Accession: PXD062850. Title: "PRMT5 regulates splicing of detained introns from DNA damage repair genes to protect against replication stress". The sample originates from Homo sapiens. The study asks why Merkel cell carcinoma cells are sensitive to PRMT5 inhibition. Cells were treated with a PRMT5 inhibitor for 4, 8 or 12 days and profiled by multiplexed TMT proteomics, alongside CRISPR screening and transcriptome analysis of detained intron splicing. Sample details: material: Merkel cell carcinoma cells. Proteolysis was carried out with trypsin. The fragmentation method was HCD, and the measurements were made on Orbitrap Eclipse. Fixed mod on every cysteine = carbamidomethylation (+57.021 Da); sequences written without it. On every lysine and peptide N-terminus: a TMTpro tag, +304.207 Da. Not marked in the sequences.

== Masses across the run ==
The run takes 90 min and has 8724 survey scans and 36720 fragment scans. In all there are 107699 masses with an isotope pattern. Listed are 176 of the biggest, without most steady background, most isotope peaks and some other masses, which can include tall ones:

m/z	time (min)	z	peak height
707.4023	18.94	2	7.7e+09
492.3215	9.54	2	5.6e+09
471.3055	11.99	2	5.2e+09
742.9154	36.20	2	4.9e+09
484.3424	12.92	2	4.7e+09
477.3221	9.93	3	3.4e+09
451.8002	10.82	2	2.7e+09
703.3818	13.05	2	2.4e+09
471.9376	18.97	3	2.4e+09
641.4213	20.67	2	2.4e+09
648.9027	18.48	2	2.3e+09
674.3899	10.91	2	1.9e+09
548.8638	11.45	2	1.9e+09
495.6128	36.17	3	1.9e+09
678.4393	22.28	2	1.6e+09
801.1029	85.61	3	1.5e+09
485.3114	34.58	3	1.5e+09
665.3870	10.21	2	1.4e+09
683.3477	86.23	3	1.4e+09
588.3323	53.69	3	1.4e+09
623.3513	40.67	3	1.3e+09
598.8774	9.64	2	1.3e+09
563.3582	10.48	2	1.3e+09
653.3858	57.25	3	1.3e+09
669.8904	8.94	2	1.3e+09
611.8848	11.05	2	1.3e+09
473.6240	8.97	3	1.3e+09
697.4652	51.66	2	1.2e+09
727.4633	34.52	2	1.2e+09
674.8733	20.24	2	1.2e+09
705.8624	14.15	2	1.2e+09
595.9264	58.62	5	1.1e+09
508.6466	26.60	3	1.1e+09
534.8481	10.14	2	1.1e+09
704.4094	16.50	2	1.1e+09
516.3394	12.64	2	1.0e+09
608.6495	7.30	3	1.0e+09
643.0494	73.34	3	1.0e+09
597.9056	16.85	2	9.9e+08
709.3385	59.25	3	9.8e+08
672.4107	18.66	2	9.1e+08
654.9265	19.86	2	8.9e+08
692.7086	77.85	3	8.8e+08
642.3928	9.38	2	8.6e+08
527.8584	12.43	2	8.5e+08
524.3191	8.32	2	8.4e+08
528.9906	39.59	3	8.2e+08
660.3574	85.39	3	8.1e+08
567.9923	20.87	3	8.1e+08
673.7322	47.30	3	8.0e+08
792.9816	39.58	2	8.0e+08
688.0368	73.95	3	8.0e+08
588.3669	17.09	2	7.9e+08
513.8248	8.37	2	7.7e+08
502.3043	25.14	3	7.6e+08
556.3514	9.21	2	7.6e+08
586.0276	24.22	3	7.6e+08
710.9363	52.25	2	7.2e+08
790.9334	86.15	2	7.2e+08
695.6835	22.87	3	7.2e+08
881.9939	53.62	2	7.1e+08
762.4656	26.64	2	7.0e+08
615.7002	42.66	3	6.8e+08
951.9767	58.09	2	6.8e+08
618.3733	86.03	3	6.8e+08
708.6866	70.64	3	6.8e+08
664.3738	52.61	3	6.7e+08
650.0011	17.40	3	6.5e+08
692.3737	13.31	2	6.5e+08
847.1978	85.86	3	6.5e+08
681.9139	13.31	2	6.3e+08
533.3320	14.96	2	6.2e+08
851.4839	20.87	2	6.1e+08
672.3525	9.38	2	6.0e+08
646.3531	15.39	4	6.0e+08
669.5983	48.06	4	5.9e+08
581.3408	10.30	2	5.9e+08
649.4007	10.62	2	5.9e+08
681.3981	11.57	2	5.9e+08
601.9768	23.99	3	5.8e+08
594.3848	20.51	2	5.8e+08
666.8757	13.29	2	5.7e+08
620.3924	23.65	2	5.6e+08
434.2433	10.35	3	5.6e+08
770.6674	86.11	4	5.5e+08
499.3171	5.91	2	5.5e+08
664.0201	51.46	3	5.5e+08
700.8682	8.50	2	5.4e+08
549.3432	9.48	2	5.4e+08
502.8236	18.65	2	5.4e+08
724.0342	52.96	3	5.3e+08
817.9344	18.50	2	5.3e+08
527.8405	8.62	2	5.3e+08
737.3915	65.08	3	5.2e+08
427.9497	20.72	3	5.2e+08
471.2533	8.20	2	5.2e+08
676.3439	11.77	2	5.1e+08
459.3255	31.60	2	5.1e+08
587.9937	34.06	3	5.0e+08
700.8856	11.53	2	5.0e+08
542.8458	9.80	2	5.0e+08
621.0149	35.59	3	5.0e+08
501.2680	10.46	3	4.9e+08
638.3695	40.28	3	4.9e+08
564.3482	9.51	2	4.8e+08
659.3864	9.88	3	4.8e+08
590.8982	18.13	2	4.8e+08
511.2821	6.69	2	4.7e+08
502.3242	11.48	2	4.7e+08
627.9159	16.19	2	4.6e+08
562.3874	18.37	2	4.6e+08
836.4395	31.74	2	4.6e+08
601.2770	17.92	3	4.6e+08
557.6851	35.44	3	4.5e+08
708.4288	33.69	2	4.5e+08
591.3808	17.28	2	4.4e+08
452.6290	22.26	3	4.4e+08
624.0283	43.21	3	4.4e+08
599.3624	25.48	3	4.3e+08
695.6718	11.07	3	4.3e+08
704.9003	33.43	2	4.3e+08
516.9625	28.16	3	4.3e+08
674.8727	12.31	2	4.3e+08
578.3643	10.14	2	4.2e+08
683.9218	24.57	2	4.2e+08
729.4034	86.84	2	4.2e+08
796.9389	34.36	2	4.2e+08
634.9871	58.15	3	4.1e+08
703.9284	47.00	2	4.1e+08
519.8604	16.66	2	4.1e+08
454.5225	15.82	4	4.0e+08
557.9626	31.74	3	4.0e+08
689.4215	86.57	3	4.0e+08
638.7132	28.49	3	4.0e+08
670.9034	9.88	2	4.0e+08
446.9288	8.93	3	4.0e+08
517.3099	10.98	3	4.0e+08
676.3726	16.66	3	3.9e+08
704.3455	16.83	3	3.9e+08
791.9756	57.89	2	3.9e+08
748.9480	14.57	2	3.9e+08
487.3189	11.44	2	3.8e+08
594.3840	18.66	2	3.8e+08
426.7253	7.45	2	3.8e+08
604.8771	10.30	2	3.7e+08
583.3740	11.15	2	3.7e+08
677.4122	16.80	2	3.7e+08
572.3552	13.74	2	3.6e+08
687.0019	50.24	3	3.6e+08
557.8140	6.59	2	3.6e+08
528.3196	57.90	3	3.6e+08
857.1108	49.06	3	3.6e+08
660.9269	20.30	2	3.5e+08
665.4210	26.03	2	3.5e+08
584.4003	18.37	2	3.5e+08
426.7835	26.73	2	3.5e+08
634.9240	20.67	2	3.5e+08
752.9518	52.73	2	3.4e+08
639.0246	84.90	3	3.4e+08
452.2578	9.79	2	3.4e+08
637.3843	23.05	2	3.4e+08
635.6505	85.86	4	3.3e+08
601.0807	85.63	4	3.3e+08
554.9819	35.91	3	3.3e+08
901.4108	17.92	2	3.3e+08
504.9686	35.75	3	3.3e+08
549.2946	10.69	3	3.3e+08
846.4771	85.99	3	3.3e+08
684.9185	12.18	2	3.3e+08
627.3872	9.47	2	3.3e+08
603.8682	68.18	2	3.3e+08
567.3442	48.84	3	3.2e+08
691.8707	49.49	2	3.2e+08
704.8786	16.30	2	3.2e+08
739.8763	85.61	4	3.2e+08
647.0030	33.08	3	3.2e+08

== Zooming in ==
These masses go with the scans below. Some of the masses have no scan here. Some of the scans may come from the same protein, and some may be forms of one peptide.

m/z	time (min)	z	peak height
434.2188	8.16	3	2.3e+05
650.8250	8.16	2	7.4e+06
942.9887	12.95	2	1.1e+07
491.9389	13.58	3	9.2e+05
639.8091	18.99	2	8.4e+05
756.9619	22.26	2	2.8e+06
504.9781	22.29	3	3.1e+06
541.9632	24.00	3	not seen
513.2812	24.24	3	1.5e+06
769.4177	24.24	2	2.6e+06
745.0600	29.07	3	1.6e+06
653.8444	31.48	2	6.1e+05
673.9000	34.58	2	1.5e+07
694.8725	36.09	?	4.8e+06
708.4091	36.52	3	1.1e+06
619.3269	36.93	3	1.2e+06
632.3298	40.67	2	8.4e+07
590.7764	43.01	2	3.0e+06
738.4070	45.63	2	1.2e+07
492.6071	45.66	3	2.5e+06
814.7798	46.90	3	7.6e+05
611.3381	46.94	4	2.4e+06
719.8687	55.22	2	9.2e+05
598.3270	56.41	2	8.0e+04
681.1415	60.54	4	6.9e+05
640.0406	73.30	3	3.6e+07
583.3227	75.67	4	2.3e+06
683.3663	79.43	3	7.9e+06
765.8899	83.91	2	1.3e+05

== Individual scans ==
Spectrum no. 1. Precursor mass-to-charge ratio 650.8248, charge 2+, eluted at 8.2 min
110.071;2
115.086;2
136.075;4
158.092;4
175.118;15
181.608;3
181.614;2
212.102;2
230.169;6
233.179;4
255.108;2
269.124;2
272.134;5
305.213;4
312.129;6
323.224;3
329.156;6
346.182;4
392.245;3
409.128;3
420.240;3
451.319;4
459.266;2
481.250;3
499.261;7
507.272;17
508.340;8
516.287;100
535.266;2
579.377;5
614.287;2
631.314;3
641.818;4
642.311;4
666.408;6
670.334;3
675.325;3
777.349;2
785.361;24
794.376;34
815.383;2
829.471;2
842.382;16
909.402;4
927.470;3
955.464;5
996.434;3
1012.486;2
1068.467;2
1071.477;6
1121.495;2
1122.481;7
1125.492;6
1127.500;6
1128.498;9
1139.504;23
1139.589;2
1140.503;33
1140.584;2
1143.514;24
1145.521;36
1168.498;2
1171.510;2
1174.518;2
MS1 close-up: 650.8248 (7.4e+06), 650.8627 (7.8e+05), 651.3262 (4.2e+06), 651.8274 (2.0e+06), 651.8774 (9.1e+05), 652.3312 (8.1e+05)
What each peak is:
175.12 y1 +R
346.18 y3 +GN
459.27 y4 +I
516.29 y5 +G
631.31 y6 +D
794.38 y7 +Y
909.40 y8 +D
392.25 b1 +S
507.27 b2 +D
670.33 b3 +Y
785.36 b4 +D
842.38 b5 +G
955.46 b6 +I
1012.49 b7 +G
158.09 y1-NH3
272.13 y2-NH3
329.16 y3-NH3
499.26 y5-NH3
614.29 y6-NH3
777.35 y7-NH3
927.47 a6
641.82 parent-H2O²⁺
642.31 parent-NH3²⁺
136.08 imm(Y)
305.21 tag ion
Top hit: SDYDGIGNR (firm)
From: ATP-dependent RNA helicase DDX3Y (DDX3Y, O15523)

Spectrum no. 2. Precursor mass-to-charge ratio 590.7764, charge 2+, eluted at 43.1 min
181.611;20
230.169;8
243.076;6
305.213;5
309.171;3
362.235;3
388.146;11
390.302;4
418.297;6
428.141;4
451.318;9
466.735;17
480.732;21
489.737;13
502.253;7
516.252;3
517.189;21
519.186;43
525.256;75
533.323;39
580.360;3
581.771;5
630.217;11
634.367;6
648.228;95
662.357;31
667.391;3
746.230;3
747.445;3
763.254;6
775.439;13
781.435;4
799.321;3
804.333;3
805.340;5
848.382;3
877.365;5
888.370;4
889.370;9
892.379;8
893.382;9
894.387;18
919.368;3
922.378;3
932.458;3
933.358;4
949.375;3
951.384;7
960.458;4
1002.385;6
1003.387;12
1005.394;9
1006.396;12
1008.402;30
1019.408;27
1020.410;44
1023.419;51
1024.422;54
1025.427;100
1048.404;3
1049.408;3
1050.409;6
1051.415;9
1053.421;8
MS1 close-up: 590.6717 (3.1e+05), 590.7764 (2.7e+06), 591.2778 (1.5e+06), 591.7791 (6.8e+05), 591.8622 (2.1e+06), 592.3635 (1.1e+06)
What each peak is:
519.19 y4
648.23 y5 +E
763.25 y6 +D
418.30 b1 +I
533.32 b2 +D
960.46 b5 +EFE(+21.98)
630.22 y5-H2O
390.30 a1
634.37 a3
932.46 a5
581.77 parent-H2O²⁺
428.14 internal EFE(+21.98)
305.21 tag ion
Top hit: IDEFEAM and a sodium ion in place of a proton (+21.982 Da), position not fixed by the fragments (good)
From: Radixin (RDX, P35241)

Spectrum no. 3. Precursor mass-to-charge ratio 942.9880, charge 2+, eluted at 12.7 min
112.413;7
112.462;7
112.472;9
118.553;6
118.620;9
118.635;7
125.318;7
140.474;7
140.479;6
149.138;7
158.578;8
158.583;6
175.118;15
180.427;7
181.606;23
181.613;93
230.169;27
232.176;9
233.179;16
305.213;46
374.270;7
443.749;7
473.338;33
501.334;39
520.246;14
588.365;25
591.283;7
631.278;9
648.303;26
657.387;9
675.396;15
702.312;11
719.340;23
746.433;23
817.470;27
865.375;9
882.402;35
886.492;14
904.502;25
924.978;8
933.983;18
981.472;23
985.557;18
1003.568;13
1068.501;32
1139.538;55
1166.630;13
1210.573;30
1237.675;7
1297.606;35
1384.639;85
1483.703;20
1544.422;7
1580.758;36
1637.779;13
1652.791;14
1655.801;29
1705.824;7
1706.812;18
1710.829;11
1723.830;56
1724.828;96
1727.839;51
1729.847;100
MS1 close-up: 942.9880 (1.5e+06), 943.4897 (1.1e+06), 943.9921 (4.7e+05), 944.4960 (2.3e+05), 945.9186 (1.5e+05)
What each peak is:
175.12 y1 +R
520.25 y6
591.28 y7 +A
648.30 y8 +G
719.34 y9 +A
882.40 y10 +Y
981.47 y11 +V
1068.50 y12 +S
1139.54 y13 +A
1210.57 y14 +A
1297.61 y15 +S
1384.64 y16 +S
1483.70 y17 +V
501.33 b2 +PV
588.37 b3 +S
675.40 b4 +S
746.43 b5 +A
817.47 b6 +A
904.50 b7 +S
1003.57 b8 +V
1166.63 b9 +Y
1237.68 b10 +A
631.28 y8-NH3
702.31 y9-NH3
865.38 y10-NH3
657.39 b4-H2O
886.49 b7-H2O
985.56 b8-H2O
374.27 a1
473.34 a2
933.98 parent-H2O²⁺
305.21 tag ion
Top hit: PVSSAASVYAGAGGSGSR (firm)
From: Keratin, type I cytoskeletal 18 (KRT18, P05783) (or a close relative)

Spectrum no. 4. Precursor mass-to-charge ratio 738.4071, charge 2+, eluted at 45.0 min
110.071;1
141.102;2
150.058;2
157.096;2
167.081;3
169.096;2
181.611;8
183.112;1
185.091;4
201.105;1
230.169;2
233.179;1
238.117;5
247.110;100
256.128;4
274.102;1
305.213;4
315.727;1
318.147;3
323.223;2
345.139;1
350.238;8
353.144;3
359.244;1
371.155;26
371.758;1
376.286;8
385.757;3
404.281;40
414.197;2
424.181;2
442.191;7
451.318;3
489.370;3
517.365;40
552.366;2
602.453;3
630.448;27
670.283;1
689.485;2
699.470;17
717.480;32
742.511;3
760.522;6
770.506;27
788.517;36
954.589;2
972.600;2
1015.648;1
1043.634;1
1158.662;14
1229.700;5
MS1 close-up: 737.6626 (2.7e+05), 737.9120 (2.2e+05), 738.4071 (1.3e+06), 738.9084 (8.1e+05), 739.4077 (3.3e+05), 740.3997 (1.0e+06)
What each peak is:
150.06 y1 +M
247.11 y2 +P
318.15 y3 +A
404.28 b1 +V
517.37 b2 +I
630.45 b3 +I
717.48 b4 +S
788.52 b5 +A
972.60 b7 +PS
1043.63 b8 +A
1158.66 b9 +D
1229.70 b10 +A
670.28 y7-H2O
699.47 b4-H2O
770.51 b5-H2O
954.59 b7-H2O
376.29 a1
489.37 a2
602.45 a3
689.49 a4
760.52 a5
1015.65 a8
141.10 internal AP-CO
157.10 internal PS-CO
167.08 internal PS-H2O
169.10 internal AP
185.09 internal PS
238.12 internal SAP-H2O
256.13 internal SAP
274.10 internal SAD
345.14 internal SADA
371.16 internal PSAD
442.19 internal PSADA
305.21 tag ion
Top hit: VIISAPSADAPM (firm)
From: Glyceraldehyde-3-phosphate dehydrogenase (GAPDH, P04406)

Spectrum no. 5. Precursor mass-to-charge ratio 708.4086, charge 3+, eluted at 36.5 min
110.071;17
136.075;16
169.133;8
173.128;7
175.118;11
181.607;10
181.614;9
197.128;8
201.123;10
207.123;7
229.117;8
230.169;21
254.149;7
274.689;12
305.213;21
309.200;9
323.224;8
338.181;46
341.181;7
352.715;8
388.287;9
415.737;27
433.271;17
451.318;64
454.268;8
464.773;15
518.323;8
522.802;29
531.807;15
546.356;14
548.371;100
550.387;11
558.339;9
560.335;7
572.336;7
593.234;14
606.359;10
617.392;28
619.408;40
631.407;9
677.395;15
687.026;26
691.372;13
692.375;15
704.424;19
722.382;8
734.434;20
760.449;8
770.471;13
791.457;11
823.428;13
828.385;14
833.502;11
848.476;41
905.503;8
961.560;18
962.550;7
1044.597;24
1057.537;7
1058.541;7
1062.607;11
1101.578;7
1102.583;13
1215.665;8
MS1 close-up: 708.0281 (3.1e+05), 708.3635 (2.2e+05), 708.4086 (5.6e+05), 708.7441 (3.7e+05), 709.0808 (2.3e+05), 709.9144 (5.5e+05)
What each peak is:
451.32 y1 +K
548.37 y2 +P
274.69 y2²⁺
619.41 y3 +A
734.43 y4 +D
833.50 y5 +V
962.55 y6 +E
433.27 b1 +Q
546.36 b2 +I
617.39 b3 +A
704.42 b4 +S
791.46 b5 +S
848.48 b6 +G
961.56 b7 +L
1062.61 b8 +T
1044.60 b8-H2O
173.13 internal TV-CO
201.12 internal TV
229.12 internal VE
305.21 tag ion
Top hit: QIASSGLTVEVDAPK (firm)
From: Keratin, type I cytoskeletal 18 (KRT18, P05783) (or a close relative)

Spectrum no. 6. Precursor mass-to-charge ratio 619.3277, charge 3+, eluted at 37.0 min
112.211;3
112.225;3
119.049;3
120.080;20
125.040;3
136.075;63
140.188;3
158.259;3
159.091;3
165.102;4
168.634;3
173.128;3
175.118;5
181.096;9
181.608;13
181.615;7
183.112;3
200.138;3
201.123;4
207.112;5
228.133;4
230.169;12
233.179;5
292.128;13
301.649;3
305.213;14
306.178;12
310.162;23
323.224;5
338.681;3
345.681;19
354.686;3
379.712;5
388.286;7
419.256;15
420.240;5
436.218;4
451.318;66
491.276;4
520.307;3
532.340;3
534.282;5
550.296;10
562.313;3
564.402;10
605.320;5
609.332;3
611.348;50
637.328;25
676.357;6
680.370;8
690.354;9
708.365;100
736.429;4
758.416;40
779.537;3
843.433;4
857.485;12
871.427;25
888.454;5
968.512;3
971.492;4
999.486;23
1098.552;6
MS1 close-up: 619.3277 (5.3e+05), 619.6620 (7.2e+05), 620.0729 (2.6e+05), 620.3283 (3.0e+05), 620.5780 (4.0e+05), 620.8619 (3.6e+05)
What each peak is:
451.32 y1 +K
611.35 y2 +C
306.18 y2²⁺
758.42 y3 +F
379.71 y3²⁺
857.49 y4 +V
419.26 b1 +N
550.30 b2 +M
637.33 b3 +S
708.37 b4 +A
871.43 b5 +Y
999.49 b6 +Q
1098.55 b7 +V
968.51 y5-NH3
690.35 b4-H2O
609.33 a3
680.37 a4
843.43 a5
971.49 a6
200.14 internal QV-CO
228.13 internal QV
292.13 internal YQ
120.08 imm(F)
136.08 imm(Y)
305.21 tag ion
Top hit: NMSAYQVFCK (firm)
From: HMG domain-containing protein 4 (HMGXB4, Q9UGU5)

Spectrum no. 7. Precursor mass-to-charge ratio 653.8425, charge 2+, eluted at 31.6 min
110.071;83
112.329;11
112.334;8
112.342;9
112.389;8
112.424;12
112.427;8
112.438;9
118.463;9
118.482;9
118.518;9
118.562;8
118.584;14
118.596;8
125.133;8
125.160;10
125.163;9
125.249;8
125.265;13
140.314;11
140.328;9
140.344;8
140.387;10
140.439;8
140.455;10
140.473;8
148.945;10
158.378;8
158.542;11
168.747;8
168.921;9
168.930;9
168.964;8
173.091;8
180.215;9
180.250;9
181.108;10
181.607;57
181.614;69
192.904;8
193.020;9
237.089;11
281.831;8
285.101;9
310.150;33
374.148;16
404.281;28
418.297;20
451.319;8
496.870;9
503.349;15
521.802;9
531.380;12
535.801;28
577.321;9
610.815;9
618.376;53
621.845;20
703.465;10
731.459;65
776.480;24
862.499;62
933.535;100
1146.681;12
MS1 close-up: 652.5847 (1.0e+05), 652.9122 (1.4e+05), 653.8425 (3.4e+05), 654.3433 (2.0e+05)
What each peak is:
237.09 y2 +M(+15.99)A
374.15 y3 +H
404.28 b1 +V
503.35 b2 +V
618.38 b3 +D
731.46 b4 +L
862.50 b5 +M
933.54 b6 +A
535.80 b7²⁺ +H
173.09 y2-CH4SO
310.15 y3-CH4SO
703.47 a4
621.85 parent-CH4SO²⁺
285.10 internal HM(+15.99)
110.07 imm(H)
Top hit: VVDLMAHM(+15.99)A (firm)
From: Glyceraldehyde-3-phosphate dehydrogenase (GAPDH, P04406)

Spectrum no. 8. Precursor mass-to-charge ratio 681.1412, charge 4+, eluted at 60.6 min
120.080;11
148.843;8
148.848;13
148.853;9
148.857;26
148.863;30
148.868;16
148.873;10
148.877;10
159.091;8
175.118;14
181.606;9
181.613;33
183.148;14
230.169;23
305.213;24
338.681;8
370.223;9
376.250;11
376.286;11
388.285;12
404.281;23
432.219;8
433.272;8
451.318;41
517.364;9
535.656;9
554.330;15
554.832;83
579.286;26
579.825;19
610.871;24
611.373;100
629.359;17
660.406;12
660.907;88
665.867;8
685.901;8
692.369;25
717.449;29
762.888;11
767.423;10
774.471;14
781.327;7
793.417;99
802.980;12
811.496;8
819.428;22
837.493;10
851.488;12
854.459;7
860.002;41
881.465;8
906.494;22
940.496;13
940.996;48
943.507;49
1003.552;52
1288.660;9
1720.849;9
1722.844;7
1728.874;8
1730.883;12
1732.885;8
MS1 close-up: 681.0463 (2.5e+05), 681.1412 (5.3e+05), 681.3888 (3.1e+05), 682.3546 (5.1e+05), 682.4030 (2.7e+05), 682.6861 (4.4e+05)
What each peak is:
175.12 y1 +R
432.22 y3 +QE
579.29 y4 +F
692.37 y5 +I
793.42 y6 +T
906.49 y7 +I
1003.55 y8 +P
1288.66 y11 +NGN
376.25 b1 +A
554.83 b5²⁺
611.37 b6²⁺ +L
660.91 b7²⁺ +V
717.45 b8²⁺ +I
774.47 b9²⁺ +N
802.98 b10²⁺ +G
860.00 b11²⁺ +N
851.49 b11-NH3²⁺
120.08 imm(F)
305.21 tag ion
Top hit: AENGKLVINGNPITIFQER (firm)
From: Glyceraldehyde-3-phosphate dehydrogenase (GAPDH, P04406)

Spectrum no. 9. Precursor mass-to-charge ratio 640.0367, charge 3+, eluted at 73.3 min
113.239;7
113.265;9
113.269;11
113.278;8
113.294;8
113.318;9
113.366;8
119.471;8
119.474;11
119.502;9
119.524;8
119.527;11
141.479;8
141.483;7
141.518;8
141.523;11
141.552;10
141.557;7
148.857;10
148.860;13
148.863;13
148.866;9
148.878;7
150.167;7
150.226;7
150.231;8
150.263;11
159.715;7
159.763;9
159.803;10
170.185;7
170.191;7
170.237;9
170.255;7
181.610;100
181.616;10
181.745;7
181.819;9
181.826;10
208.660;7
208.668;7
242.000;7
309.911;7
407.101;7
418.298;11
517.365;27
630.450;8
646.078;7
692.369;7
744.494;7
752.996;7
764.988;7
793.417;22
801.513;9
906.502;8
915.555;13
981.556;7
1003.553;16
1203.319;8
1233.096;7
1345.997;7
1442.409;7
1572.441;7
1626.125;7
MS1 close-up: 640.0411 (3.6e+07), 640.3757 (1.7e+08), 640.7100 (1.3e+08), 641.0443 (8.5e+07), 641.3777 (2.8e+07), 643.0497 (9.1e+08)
Relative to scan 8, this peptide measures about 803.45 Da lighter. The peaks in common include scan 8's y5, y6, y7 and y8.
What each peak is:
692.37 y5
793.42 y6 +T
906.50 y7 +I
1003.55 y8 +P
418.30 b1 +L
517.37 b2 +V
630.45 b3 +I
744.49 b4 +N
801.51 b5 +G
915.56 b6 +N
Top hit: LVINGNPITIFQER (firm)
From: Glyceraldehyde-3-phosphate dehydrogenase (GAPDH, P04406)

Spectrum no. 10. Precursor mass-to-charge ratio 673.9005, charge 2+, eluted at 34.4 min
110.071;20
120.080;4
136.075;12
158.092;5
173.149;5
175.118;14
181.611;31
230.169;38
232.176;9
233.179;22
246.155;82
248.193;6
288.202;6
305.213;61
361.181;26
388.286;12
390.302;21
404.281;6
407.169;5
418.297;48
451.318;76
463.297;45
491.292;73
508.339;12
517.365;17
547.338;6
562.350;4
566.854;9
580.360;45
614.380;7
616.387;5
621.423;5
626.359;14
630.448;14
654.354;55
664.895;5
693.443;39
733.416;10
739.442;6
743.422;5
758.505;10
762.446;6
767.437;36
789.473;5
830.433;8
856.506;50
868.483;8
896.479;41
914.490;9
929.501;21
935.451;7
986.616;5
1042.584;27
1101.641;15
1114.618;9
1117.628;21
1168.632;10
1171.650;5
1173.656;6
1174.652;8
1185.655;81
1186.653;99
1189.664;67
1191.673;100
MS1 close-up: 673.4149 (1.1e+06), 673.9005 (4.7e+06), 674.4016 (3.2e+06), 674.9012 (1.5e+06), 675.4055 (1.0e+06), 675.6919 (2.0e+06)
What each peak is:
175.12 y1 +R
246.16 y2 +A
361.18 y3 +N(+0.98)
830.43 y7
929.50 y8 +V
418.30 b1 +I
517.37 b2 +V
630.45 b3 +L
758.51 b4 +Q
986.62 b6 +ID
1101.64 b7 +N(+0.98)
158.09 y1-NH3
390.30 a1
664.90 parent-H2O²⁺
305.21 tag ion
Top hit: IVLQIDN(+0.98)AR (firm)
From: Keratin, type I cytoskeletal 18 (KRT18, P05783) (or a close relative)

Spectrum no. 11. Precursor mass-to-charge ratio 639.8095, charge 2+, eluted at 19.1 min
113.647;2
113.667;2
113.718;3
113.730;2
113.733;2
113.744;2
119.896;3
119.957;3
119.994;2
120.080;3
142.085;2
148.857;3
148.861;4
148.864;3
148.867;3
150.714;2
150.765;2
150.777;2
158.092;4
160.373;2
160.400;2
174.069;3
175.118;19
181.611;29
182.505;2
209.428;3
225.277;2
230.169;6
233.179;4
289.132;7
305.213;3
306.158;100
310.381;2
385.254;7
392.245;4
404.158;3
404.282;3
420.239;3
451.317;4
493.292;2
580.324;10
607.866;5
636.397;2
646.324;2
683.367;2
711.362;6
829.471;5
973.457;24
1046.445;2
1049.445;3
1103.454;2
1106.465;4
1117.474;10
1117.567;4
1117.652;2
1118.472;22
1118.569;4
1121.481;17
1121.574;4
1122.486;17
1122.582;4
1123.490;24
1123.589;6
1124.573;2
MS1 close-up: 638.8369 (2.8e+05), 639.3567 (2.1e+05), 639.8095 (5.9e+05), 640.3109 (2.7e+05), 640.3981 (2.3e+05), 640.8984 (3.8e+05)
What each peak is:
175.12 y1 +R
306.16 y2 +M
392.25 b1 +S
493.29 b2 +T
580.32 b3 +S
711.36 b4 +M
973.46 b6 +FD
158.09 y1-NH3
289.13 y2-NH3
404.16 y3-NH3
683.37 a4
120.08 imm(F)
305.21 tag ion
Top hit: STSMFDMR (good)
From: LIM and calponin homology domains-containing protein 1 (LIMCH1, Q9UPQ0)

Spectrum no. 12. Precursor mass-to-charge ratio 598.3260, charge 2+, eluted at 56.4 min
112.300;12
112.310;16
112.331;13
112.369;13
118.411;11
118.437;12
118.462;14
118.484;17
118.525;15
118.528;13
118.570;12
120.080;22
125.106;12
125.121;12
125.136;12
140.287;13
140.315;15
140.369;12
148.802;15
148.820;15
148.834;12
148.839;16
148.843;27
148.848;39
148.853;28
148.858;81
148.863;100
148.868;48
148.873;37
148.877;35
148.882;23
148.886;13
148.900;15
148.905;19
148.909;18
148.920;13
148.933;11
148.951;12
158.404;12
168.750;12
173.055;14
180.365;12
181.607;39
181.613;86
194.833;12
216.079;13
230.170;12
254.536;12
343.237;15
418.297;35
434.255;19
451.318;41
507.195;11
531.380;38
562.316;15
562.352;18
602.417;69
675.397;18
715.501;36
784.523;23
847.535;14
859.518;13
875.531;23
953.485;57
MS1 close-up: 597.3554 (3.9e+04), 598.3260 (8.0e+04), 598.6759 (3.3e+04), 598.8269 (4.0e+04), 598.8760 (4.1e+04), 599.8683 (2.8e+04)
What each peak is:
418.30 b1 +I
531.38 b2 +L
602.42 b3 +A
715.50 b4 +L
875.53 b5 +C
173.06 y2-NH3
847.54 a5
Top hit: ILALCMGN (tentative)
From: Radixin (RDX, P35241) (or a close relative), if the peptide is right

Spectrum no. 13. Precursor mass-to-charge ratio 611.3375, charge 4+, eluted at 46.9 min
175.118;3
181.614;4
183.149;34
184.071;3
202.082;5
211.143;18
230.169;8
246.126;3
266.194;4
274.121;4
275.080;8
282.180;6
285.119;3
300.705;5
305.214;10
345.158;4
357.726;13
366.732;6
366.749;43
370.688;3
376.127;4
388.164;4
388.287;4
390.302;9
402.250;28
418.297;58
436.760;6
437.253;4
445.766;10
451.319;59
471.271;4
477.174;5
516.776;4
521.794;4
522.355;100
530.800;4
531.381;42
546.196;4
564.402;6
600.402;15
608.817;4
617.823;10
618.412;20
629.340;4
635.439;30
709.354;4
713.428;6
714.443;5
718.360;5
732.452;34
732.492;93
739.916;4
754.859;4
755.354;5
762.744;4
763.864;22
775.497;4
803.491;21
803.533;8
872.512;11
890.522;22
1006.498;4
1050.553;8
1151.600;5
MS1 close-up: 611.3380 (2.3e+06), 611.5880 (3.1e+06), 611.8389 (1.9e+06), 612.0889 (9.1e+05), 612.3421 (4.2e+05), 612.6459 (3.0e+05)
What each peak is:
451.32 y1 +K
522.36 y2 +A
635.44 y3 +L
732.49 y4 +P
366.75 y4²⁺
803.53 y5 +A
418.30 b1 +I
531.38 b2 +I
618.41 b3 +S
732.45 b4 +N
803.49 b5 +A
890.52 b6 +S
1050.55 b7 +C
1151.60 b8 +T
600.40 b3-H2O
714.44 b4-H2O
872.51 b6-H2O
390.30 a1
775.50 a5
183.15 internal PL-CO
184.07 internal SN-H2O
202.08 internal SN
211.14 internal PL
246.13 internal CL-CO
274.12 internal CL
275.08 internal NC
282.18 internal LAP
345.16 internal CLA
376.13 internal TNC
388.16 internal NCL
477.17 internal CTTN
305.21 tag ion
Top hit: IISNASCTTNCLAPLAK (firm)
From: Glyceraldehyde-3-phosphate dehydrogenase (GAPDH, P04406)

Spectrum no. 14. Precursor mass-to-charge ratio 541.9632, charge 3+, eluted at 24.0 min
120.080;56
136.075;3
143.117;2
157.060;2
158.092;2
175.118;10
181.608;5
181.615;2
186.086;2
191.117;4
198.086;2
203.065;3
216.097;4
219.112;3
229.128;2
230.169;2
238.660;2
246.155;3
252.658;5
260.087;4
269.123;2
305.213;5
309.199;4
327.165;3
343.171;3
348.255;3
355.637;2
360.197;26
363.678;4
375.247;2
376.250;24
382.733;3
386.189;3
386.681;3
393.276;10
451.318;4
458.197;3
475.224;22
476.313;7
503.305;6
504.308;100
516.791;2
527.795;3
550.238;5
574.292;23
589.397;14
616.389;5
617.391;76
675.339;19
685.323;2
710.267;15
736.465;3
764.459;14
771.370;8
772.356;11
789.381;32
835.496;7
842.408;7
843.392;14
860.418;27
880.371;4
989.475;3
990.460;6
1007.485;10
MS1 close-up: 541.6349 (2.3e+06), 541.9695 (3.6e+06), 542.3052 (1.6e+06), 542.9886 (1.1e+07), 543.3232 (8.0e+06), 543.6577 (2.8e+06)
What each peak is:
175.12 y1 +R
246.16 y2 +A
360.20 y3 +N
475.22 y4 +D
574.29 y5 +V
675.34 y6 +T
789.38 y7 +N
860.42 y8 +A
1007.49 y9 +F
376.25 b1 +A
504.31 b2 +Q
617.39 b3 +I
764.46 b4 +F
835.50 b5 +A
158.09 y1-NH3
229.13 y2-NH3
343.17 y3-NH3
458.20 y4-NH3
771.37 y7-H2O
772.36 y7-NH3
386.19 y7-H2O²⁺
386.68 y7-NH3²⁺
842.41 y8-H2O
843.39 y8-NH3
989.48 y9-H2O
990.46 y9-NH3
348.26 a1
476.31 a2
589.40 a3
736.47 a4
186.09 internal AN
191.12 internal FA-CO
198.09 internal NT-H2O
216.10 internal NT
219.11 internal FA
120.08 imm(F)
305.21 tag ion
Top hit: AQIFANTVDNAR (firm)
From: Keratin, type I cytoskeletal 18 (KRT18, P05783) (or a close relative)

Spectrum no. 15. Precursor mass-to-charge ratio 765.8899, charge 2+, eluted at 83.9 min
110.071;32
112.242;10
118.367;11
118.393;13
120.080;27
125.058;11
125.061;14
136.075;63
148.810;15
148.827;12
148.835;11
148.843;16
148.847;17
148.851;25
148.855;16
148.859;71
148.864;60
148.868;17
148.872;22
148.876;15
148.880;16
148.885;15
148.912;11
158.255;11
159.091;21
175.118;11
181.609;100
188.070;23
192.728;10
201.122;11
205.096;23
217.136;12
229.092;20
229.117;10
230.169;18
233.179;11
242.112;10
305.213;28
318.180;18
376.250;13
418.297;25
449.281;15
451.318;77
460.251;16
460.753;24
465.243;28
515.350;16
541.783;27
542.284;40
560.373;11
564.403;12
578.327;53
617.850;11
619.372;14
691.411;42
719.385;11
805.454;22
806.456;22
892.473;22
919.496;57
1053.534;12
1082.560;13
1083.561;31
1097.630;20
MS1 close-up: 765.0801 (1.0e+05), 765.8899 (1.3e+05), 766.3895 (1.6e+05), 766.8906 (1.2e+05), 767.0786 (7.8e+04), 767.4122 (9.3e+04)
What each peak is:
205.10 y1 +W
318.18 y2 +I
465.24 b1 +C
578.33 b2 +L
691.41 b3 +L
805.45 b4 +N
919.50 b5 +N
1082.56 b6 +Y
136.08 imm(Y)
159.09 imm(W)
305.21 tag ion
806.46 b4 isotope
Top hit: CLLNNYMIW (firm)
From: Endothelin-converting enzyme 1 (ECE1, P42892)

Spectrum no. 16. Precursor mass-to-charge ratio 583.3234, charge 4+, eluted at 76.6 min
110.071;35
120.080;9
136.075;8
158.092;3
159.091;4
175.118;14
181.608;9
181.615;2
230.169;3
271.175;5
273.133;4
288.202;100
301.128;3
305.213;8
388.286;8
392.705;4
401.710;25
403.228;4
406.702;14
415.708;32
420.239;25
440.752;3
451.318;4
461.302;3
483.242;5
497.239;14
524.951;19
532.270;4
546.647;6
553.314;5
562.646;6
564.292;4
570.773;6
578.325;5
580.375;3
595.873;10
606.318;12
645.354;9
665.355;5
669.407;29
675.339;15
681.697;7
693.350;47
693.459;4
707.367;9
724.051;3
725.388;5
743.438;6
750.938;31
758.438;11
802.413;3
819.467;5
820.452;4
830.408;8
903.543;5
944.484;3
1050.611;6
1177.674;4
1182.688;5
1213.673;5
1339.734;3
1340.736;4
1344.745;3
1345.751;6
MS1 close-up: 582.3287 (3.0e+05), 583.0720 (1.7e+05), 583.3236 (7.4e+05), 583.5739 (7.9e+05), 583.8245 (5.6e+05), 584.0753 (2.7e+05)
What each peak is:
175.12 y1 +R
288.20 y2 +L
403.23 y3 +D
532.27 y4 +E
645.35 y5 +I
758.44 y6 +I
595.87 y7²⁺ +K
669.41 y8²⁺ +F
750.94 y9²⁺ +Y
819.47 y10²⁺ +H
546.65 y10³⁺
420.24 b1 +D
606.32 b2 +W
693.35 b3 +S
830.41 b4 +H
415.71 b4²⁺
497.24 b5²⁺ +Y
570.77 b6²⁺ +F
524.95 b7³⁺ +K
562.65 b8³⁺ +I
681.70 b11³⁺ +IED
158.09 y1-NH3
271.18 y2-NH3
675.34 b3-H2O
406.70 b4-H2O²⁺
578.33 a2
665.36 a3
802.41 a4
273.13 internal HY-CO
301.13 internal HY
580.38 internal FK
693.46 internal FKI
743.44 internal YFK
110.07 imm(H)
120.08 imm(F)
136.08 imm(Y)
159.09 imm(W)
305.21 tag ion
Top hit: DWSHYFKIIEDLR (firm)
From: Keratin, type I cytoskeletal 18 (KRT18, P05783) (or a close relative)

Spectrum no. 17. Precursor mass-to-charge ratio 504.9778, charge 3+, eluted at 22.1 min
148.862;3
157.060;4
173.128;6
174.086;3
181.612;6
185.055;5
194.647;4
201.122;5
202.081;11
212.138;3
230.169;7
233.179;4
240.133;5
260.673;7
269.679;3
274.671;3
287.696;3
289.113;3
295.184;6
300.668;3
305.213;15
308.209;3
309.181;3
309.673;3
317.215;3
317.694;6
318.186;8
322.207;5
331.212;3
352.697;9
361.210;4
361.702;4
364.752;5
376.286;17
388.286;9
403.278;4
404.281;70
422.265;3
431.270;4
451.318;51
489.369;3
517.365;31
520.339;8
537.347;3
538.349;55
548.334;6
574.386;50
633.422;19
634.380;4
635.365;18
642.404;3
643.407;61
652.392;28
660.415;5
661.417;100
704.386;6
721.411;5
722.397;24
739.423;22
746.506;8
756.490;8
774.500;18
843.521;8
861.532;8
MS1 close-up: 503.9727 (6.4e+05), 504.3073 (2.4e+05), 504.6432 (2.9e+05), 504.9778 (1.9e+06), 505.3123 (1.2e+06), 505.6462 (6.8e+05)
What each peak is:
451.32 y1 +K
538.35 y2 +S
269.68 y2²⁺
652.39 y3 +N
739.42 y4 +S
404.28 b1 +V
517.37 b2 +I
574.39 b3 +G
661.42 b4 +S
774.50 b5 +L
861.53 b6 +S
520.34 y2-H2O
260.67 y2-H2O²⁺
634.38 y3-H2O
635.37 y3-NH3
317.69 y3-H2O²⁺
318.19 y3-NH3²⁺
721.41 y4-H2O
722.40 y4-NH3
361.21 y4-H2O²⁺
361.70 y4-NH3²⁺
643.41 b4-H2O
756.49 b5-H2O
843.52 b6-H2O
376.29 a1
489.37 a2
633.42 a4
746.51 a5
173.13 internal SL-CO
174.09 internal SN-CO
201.12 internal SL
202.08 internal SN
289.11 internal SNS
305.21 tag ion
Top hit: VIGSLSNSK (firm)
From: Endothelin-converting enzyme 1 (ECE1, P42892)

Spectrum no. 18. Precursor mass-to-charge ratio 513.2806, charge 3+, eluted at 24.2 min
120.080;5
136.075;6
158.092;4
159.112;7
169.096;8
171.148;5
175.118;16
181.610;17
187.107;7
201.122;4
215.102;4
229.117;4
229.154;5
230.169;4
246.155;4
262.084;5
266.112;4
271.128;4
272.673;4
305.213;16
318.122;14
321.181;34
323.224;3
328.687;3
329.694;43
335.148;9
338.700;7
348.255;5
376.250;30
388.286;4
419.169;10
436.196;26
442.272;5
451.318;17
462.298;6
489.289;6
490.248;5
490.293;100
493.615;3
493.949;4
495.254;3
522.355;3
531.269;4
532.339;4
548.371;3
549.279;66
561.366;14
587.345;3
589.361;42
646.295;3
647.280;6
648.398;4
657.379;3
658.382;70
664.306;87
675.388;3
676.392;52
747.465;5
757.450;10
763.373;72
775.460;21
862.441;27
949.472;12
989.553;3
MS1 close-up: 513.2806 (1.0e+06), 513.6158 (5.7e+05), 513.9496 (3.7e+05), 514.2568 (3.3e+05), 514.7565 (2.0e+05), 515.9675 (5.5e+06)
What each peak is:
175.12 y1 +R
335.15 y2 +C
436.20 y3 +T
549.28 y4 +L
664.31 y5 +D
763.37 y6 +V
862.44 y7 +V
949.47 y8 +S
376.25 b1 +A
490.29 b2 +N
589.36 b3 +V
676.39 b4 +S
775.46 b5 +V
989.55 b7 +VD
158.09 y1-NH3
318.12 y2-NH3
419.17 y3-NH3
531.27 y4-H2O
646.30 y5-H2O
647.28 y5-NH3
658.38 b4-H2O
757.45 b5-H2O
348.26 a1
462.30 a2
561.37 a3
648.40 a4
747.47 a5
159.11 internal VS-CO
169.10 internal VS-H2O
187.11 internal VS
201.12 internal DL-CO
215.10 internal VD
229.12 internal DL
262.08 internal TC
305.21 tag ion
Top hit: ANVSVVDLTCR (firm)
From: Glyceraldehyde-3-phosphate dehydrogenase (GAPDH, P04406)

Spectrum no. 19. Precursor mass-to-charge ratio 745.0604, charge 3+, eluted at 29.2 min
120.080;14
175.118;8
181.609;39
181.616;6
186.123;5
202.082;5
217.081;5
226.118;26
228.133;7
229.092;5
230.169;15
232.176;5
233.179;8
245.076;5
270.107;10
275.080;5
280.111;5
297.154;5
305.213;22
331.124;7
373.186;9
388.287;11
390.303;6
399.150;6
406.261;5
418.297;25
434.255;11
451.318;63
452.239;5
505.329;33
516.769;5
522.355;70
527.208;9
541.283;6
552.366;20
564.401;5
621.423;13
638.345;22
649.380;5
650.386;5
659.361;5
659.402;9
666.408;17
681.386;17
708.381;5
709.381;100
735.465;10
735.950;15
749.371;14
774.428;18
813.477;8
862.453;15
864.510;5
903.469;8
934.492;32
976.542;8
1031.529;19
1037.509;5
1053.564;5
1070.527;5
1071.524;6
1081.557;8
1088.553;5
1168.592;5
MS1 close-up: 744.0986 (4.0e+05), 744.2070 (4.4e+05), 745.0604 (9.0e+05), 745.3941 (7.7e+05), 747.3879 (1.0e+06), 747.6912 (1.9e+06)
What each peak is:
451.32 y1 +K
522.36 y2 +A
621.42 y3 +V
735.47 y4 +N
864.51 y5 +E
434.26 b1 +E
638.35 b3 +FG
709.38 b4 +A
934.49 b6 +PQ
1081.56 b7 +F
1168.59 b8 +S
505.33 y2-NH3
406.26 a1
681.39 a4
1053.56 a7
202.08 internal SN
217.08 internal SE
226.12 internal PQ
297.15 internal APQ
331.12 internal NSE
373.19 internal PQF
120.08 imm(F)
305.21 tag ion
Top hit: EFGAPQFSNSENVAK (firm)
From: Islet cell autoantigen 1-like protein (ICA1L, Q8NDH6)

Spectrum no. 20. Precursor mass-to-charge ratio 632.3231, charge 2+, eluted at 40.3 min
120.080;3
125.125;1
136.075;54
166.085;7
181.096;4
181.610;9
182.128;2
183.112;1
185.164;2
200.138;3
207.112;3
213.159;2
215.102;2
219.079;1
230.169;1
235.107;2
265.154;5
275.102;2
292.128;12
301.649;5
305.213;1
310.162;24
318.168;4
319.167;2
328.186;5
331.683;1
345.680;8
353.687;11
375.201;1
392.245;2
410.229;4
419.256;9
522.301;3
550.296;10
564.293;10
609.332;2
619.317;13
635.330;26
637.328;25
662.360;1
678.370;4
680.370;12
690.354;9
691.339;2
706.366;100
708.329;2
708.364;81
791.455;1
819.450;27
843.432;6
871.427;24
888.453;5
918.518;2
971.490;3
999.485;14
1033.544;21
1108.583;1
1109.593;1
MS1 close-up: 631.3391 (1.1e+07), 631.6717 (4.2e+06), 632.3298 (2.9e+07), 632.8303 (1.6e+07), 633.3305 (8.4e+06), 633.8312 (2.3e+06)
Relative to scan 6, this peptide measures about 592.33 Da lighter. Recurring here: scan 6's b1, b2, b3, b4, b5 and b6. Shifted by that mass: scan 6's y3 to 166.09 (y1 here), y4 to 265.15 (y2 here).
What each peak is:
166.09 y1 +F
265.15 y2 +V
419.26 b1 +N
550.30 b2 +M
637.33 b3 +S
708.36 b4 +A
871.43 b5 +Y
999.49 b6 +Q
375.20 y3-H2O
619.32 b3-H2O
690.35 b4-H2O
691.34 b4-NH3
522.30 a2
609.33 a3
680.37 a4
843.43 a5
971.49 a6
207.11 internal AY-CO
219.08 internal MS
235.11 internal AY
292.13 internal YQ
120.08 imm(F)
136.08 imm(Y)
305.21 tag ion
Top hit: NMSAYQVF (firm)
From: HMG domain-containing protein 4 (HMGXB4, Q9UGU5)

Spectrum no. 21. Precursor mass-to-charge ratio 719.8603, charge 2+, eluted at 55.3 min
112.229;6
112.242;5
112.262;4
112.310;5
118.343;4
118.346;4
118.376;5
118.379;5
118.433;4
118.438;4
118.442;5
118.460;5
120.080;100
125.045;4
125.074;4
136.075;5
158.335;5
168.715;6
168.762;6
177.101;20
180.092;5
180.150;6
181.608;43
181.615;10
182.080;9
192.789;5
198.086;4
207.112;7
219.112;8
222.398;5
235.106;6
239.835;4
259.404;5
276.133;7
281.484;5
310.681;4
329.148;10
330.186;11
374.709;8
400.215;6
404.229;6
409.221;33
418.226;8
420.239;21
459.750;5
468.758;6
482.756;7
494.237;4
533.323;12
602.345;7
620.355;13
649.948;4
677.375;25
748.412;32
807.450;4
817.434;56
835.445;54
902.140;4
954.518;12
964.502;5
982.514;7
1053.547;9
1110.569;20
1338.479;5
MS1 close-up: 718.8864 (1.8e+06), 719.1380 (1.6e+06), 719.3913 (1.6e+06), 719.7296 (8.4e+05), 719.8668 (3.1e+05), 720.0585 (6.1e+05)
What each peak is:
182.08 y1 +Y
329.15 y2 +F
420.24 b1 +D
533.32 b2 +I
620.36 b3 +S
677.38 b4 +G
748.41 b5 +A
835.45 b6 +S
982.51 b7 +F
1053.55 b8 +A
1110.57 b9 +G
602.35 b3-H2O
817.43 b6-H2O
964.50 b7-H2O
807.45 a6
954.52 a7
207.11 internal SF-CO
219.11 internal FA
235.11 internal SF
276.13 internal FAG
120.08 imm(F)
136.08 imm(Y)
Top hit: DISGASFAGFY (firm)
From: Glucose-induced degradation protein 4 homolog (GID4, Q8IVV7)

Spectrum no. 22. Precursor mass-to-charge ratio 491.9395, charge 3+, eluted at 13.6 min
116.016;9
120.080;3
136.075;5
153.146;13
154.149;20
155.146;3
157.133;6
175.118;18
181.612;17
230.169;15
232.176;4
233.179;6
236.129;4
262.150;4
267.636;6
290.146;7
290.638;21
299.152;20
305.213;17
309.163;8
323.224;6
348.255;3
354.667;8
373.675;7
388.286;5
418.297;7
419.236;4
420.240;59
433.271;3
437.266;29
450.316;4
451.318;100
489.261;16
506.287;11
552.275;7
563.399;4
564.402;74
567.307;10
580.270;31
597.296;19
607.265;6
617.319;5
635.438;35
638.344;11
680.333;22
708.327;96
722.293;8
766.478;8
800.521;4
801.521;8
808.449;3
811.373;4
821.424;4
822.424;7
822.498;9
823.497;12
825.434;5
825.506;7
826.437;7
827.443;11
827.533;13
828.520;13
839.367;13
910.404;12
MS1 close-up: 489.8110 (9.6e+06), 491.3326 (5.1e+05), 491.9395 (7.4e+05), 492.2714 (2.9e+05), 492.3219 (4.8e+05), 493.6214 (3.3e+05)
What each peak is:
451.32 y1 +K
564.40 y2 +L
635.44 y3 +A
766.48 y4 +M
420.24 b1 +D
580.27 b2 +C
708.33 b3 +Q
839.37 b4 +M
910.40 b5 +A
552.28 a2
680.33 a3
811.37 a4
305.21 tag ion
Top hit: DCQMALK (firm)
From: Mediator of RNA polymerase II transcription subunit 11 (MED11, Q9P086)

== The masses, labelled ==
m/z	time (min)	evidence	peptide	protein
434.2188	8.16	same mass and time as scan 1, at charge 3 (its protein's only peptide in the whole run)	SDYDGIGNR	DDX3Y (rests on one peptide)
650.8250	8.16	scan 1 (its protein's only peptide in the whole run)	SDYDGIGNR	DDX3Y (rests on one peptide)
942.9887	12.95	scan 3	PVSSAASVYAGAGGSGSR	KRT18 (or a close relative)
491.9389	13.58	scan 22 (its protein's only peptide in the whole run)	DCQMALK	MED11 (rests on one peptide)
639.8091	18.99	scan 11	STSMFDMR	LIMCH1
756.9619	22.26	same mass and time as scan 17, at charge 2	VIGSLSNSK	ECE1
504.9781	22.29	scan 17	VIGSLSNSK	ECE1
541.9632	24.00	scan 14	AQIFANTVDNAR	KRT18 (or a close relative)
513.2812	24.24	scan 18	ANVSVVDLTCR	GAPDH
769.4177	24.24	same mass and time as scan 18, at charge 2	ANVSVVDLTCR	GAPDH
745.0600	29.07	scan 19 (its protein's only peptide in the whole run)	EFGAPQFSNSENVAK	ICA1L (rests on one peptide)
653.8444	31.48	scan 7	VVDLMAHM(+15.99)A	GAPDH
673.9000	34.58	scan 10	IVLQIDN(+0.98)AR	KRT18 (or a close relative)
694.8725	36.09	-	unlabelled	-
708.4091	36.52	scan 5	QIASSGLTVEVDAPK	KRT18 (or a close relative)
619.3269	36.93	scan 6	NMSAYQVFCK	HMGXB4
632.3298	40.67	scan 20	NMSAYQVF	HMGXB4
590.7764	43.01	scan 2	IDEFEAM with a sodium ion in place of a proton (+21.982 Da); the site is not settled	RDX
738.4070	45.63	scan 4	VIISAPSADAPM	GAPDH
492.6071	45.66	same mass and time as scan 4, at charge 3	VIISAPSADAPM	GAPDH
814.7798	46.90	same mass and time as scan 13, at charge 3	IISNASCTTNCLAPLAK	GAPDH
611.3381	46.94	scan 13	IISNASCTTNCLAPLAK	GAPDH
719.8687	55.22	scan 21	DISGASFAGFY	GID4
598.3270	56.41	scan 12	ILALCMGN (uncertain)	RDX (or a close relative), if the peptide is right
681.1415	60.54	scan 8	AENGKLVINGNPITIFQER	GAPDH
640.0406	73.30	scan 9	LVINGNPITIFQER	GAPDH
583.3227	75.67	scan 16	DWSHYFKIIEDLR	KRT18 (or a close relative)
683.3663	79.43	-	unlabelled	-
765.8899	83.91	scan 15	CLLNNYMIW	ECE1

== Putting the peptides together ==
- Scans 3, 5, 10, 14 and 16: 5 peptides of Keratin, type I cytoskeletal 18 (KRT18, P05783). These scans cover residues 28-45, 125-158 and 227-241 of its 430 residues. 1 of the peptides could also come from a close relative.
- Scans 4, 7, 8, 9, 13 and 18: 6 peptides of Glyceraldehyde-3-phosphate dehydrogenase (GAPDH, P04406). These scans cover residues 62-80, 119-130, 146-162, 238-248 and 324-332 of its 335 residues.
- Scans 6 and 20: 2 peptides of HMG domain-containing protein 4 (HMGXB4, Q9UGU5). These scans cover residues 410-419 of its 601 residues.
- Scans 15 and 17: 2 peptides of Endothelin-converting enzyme 1 (ECE1, P42892). These scans cover residues 388-396 and 739-747 of its 770 residues.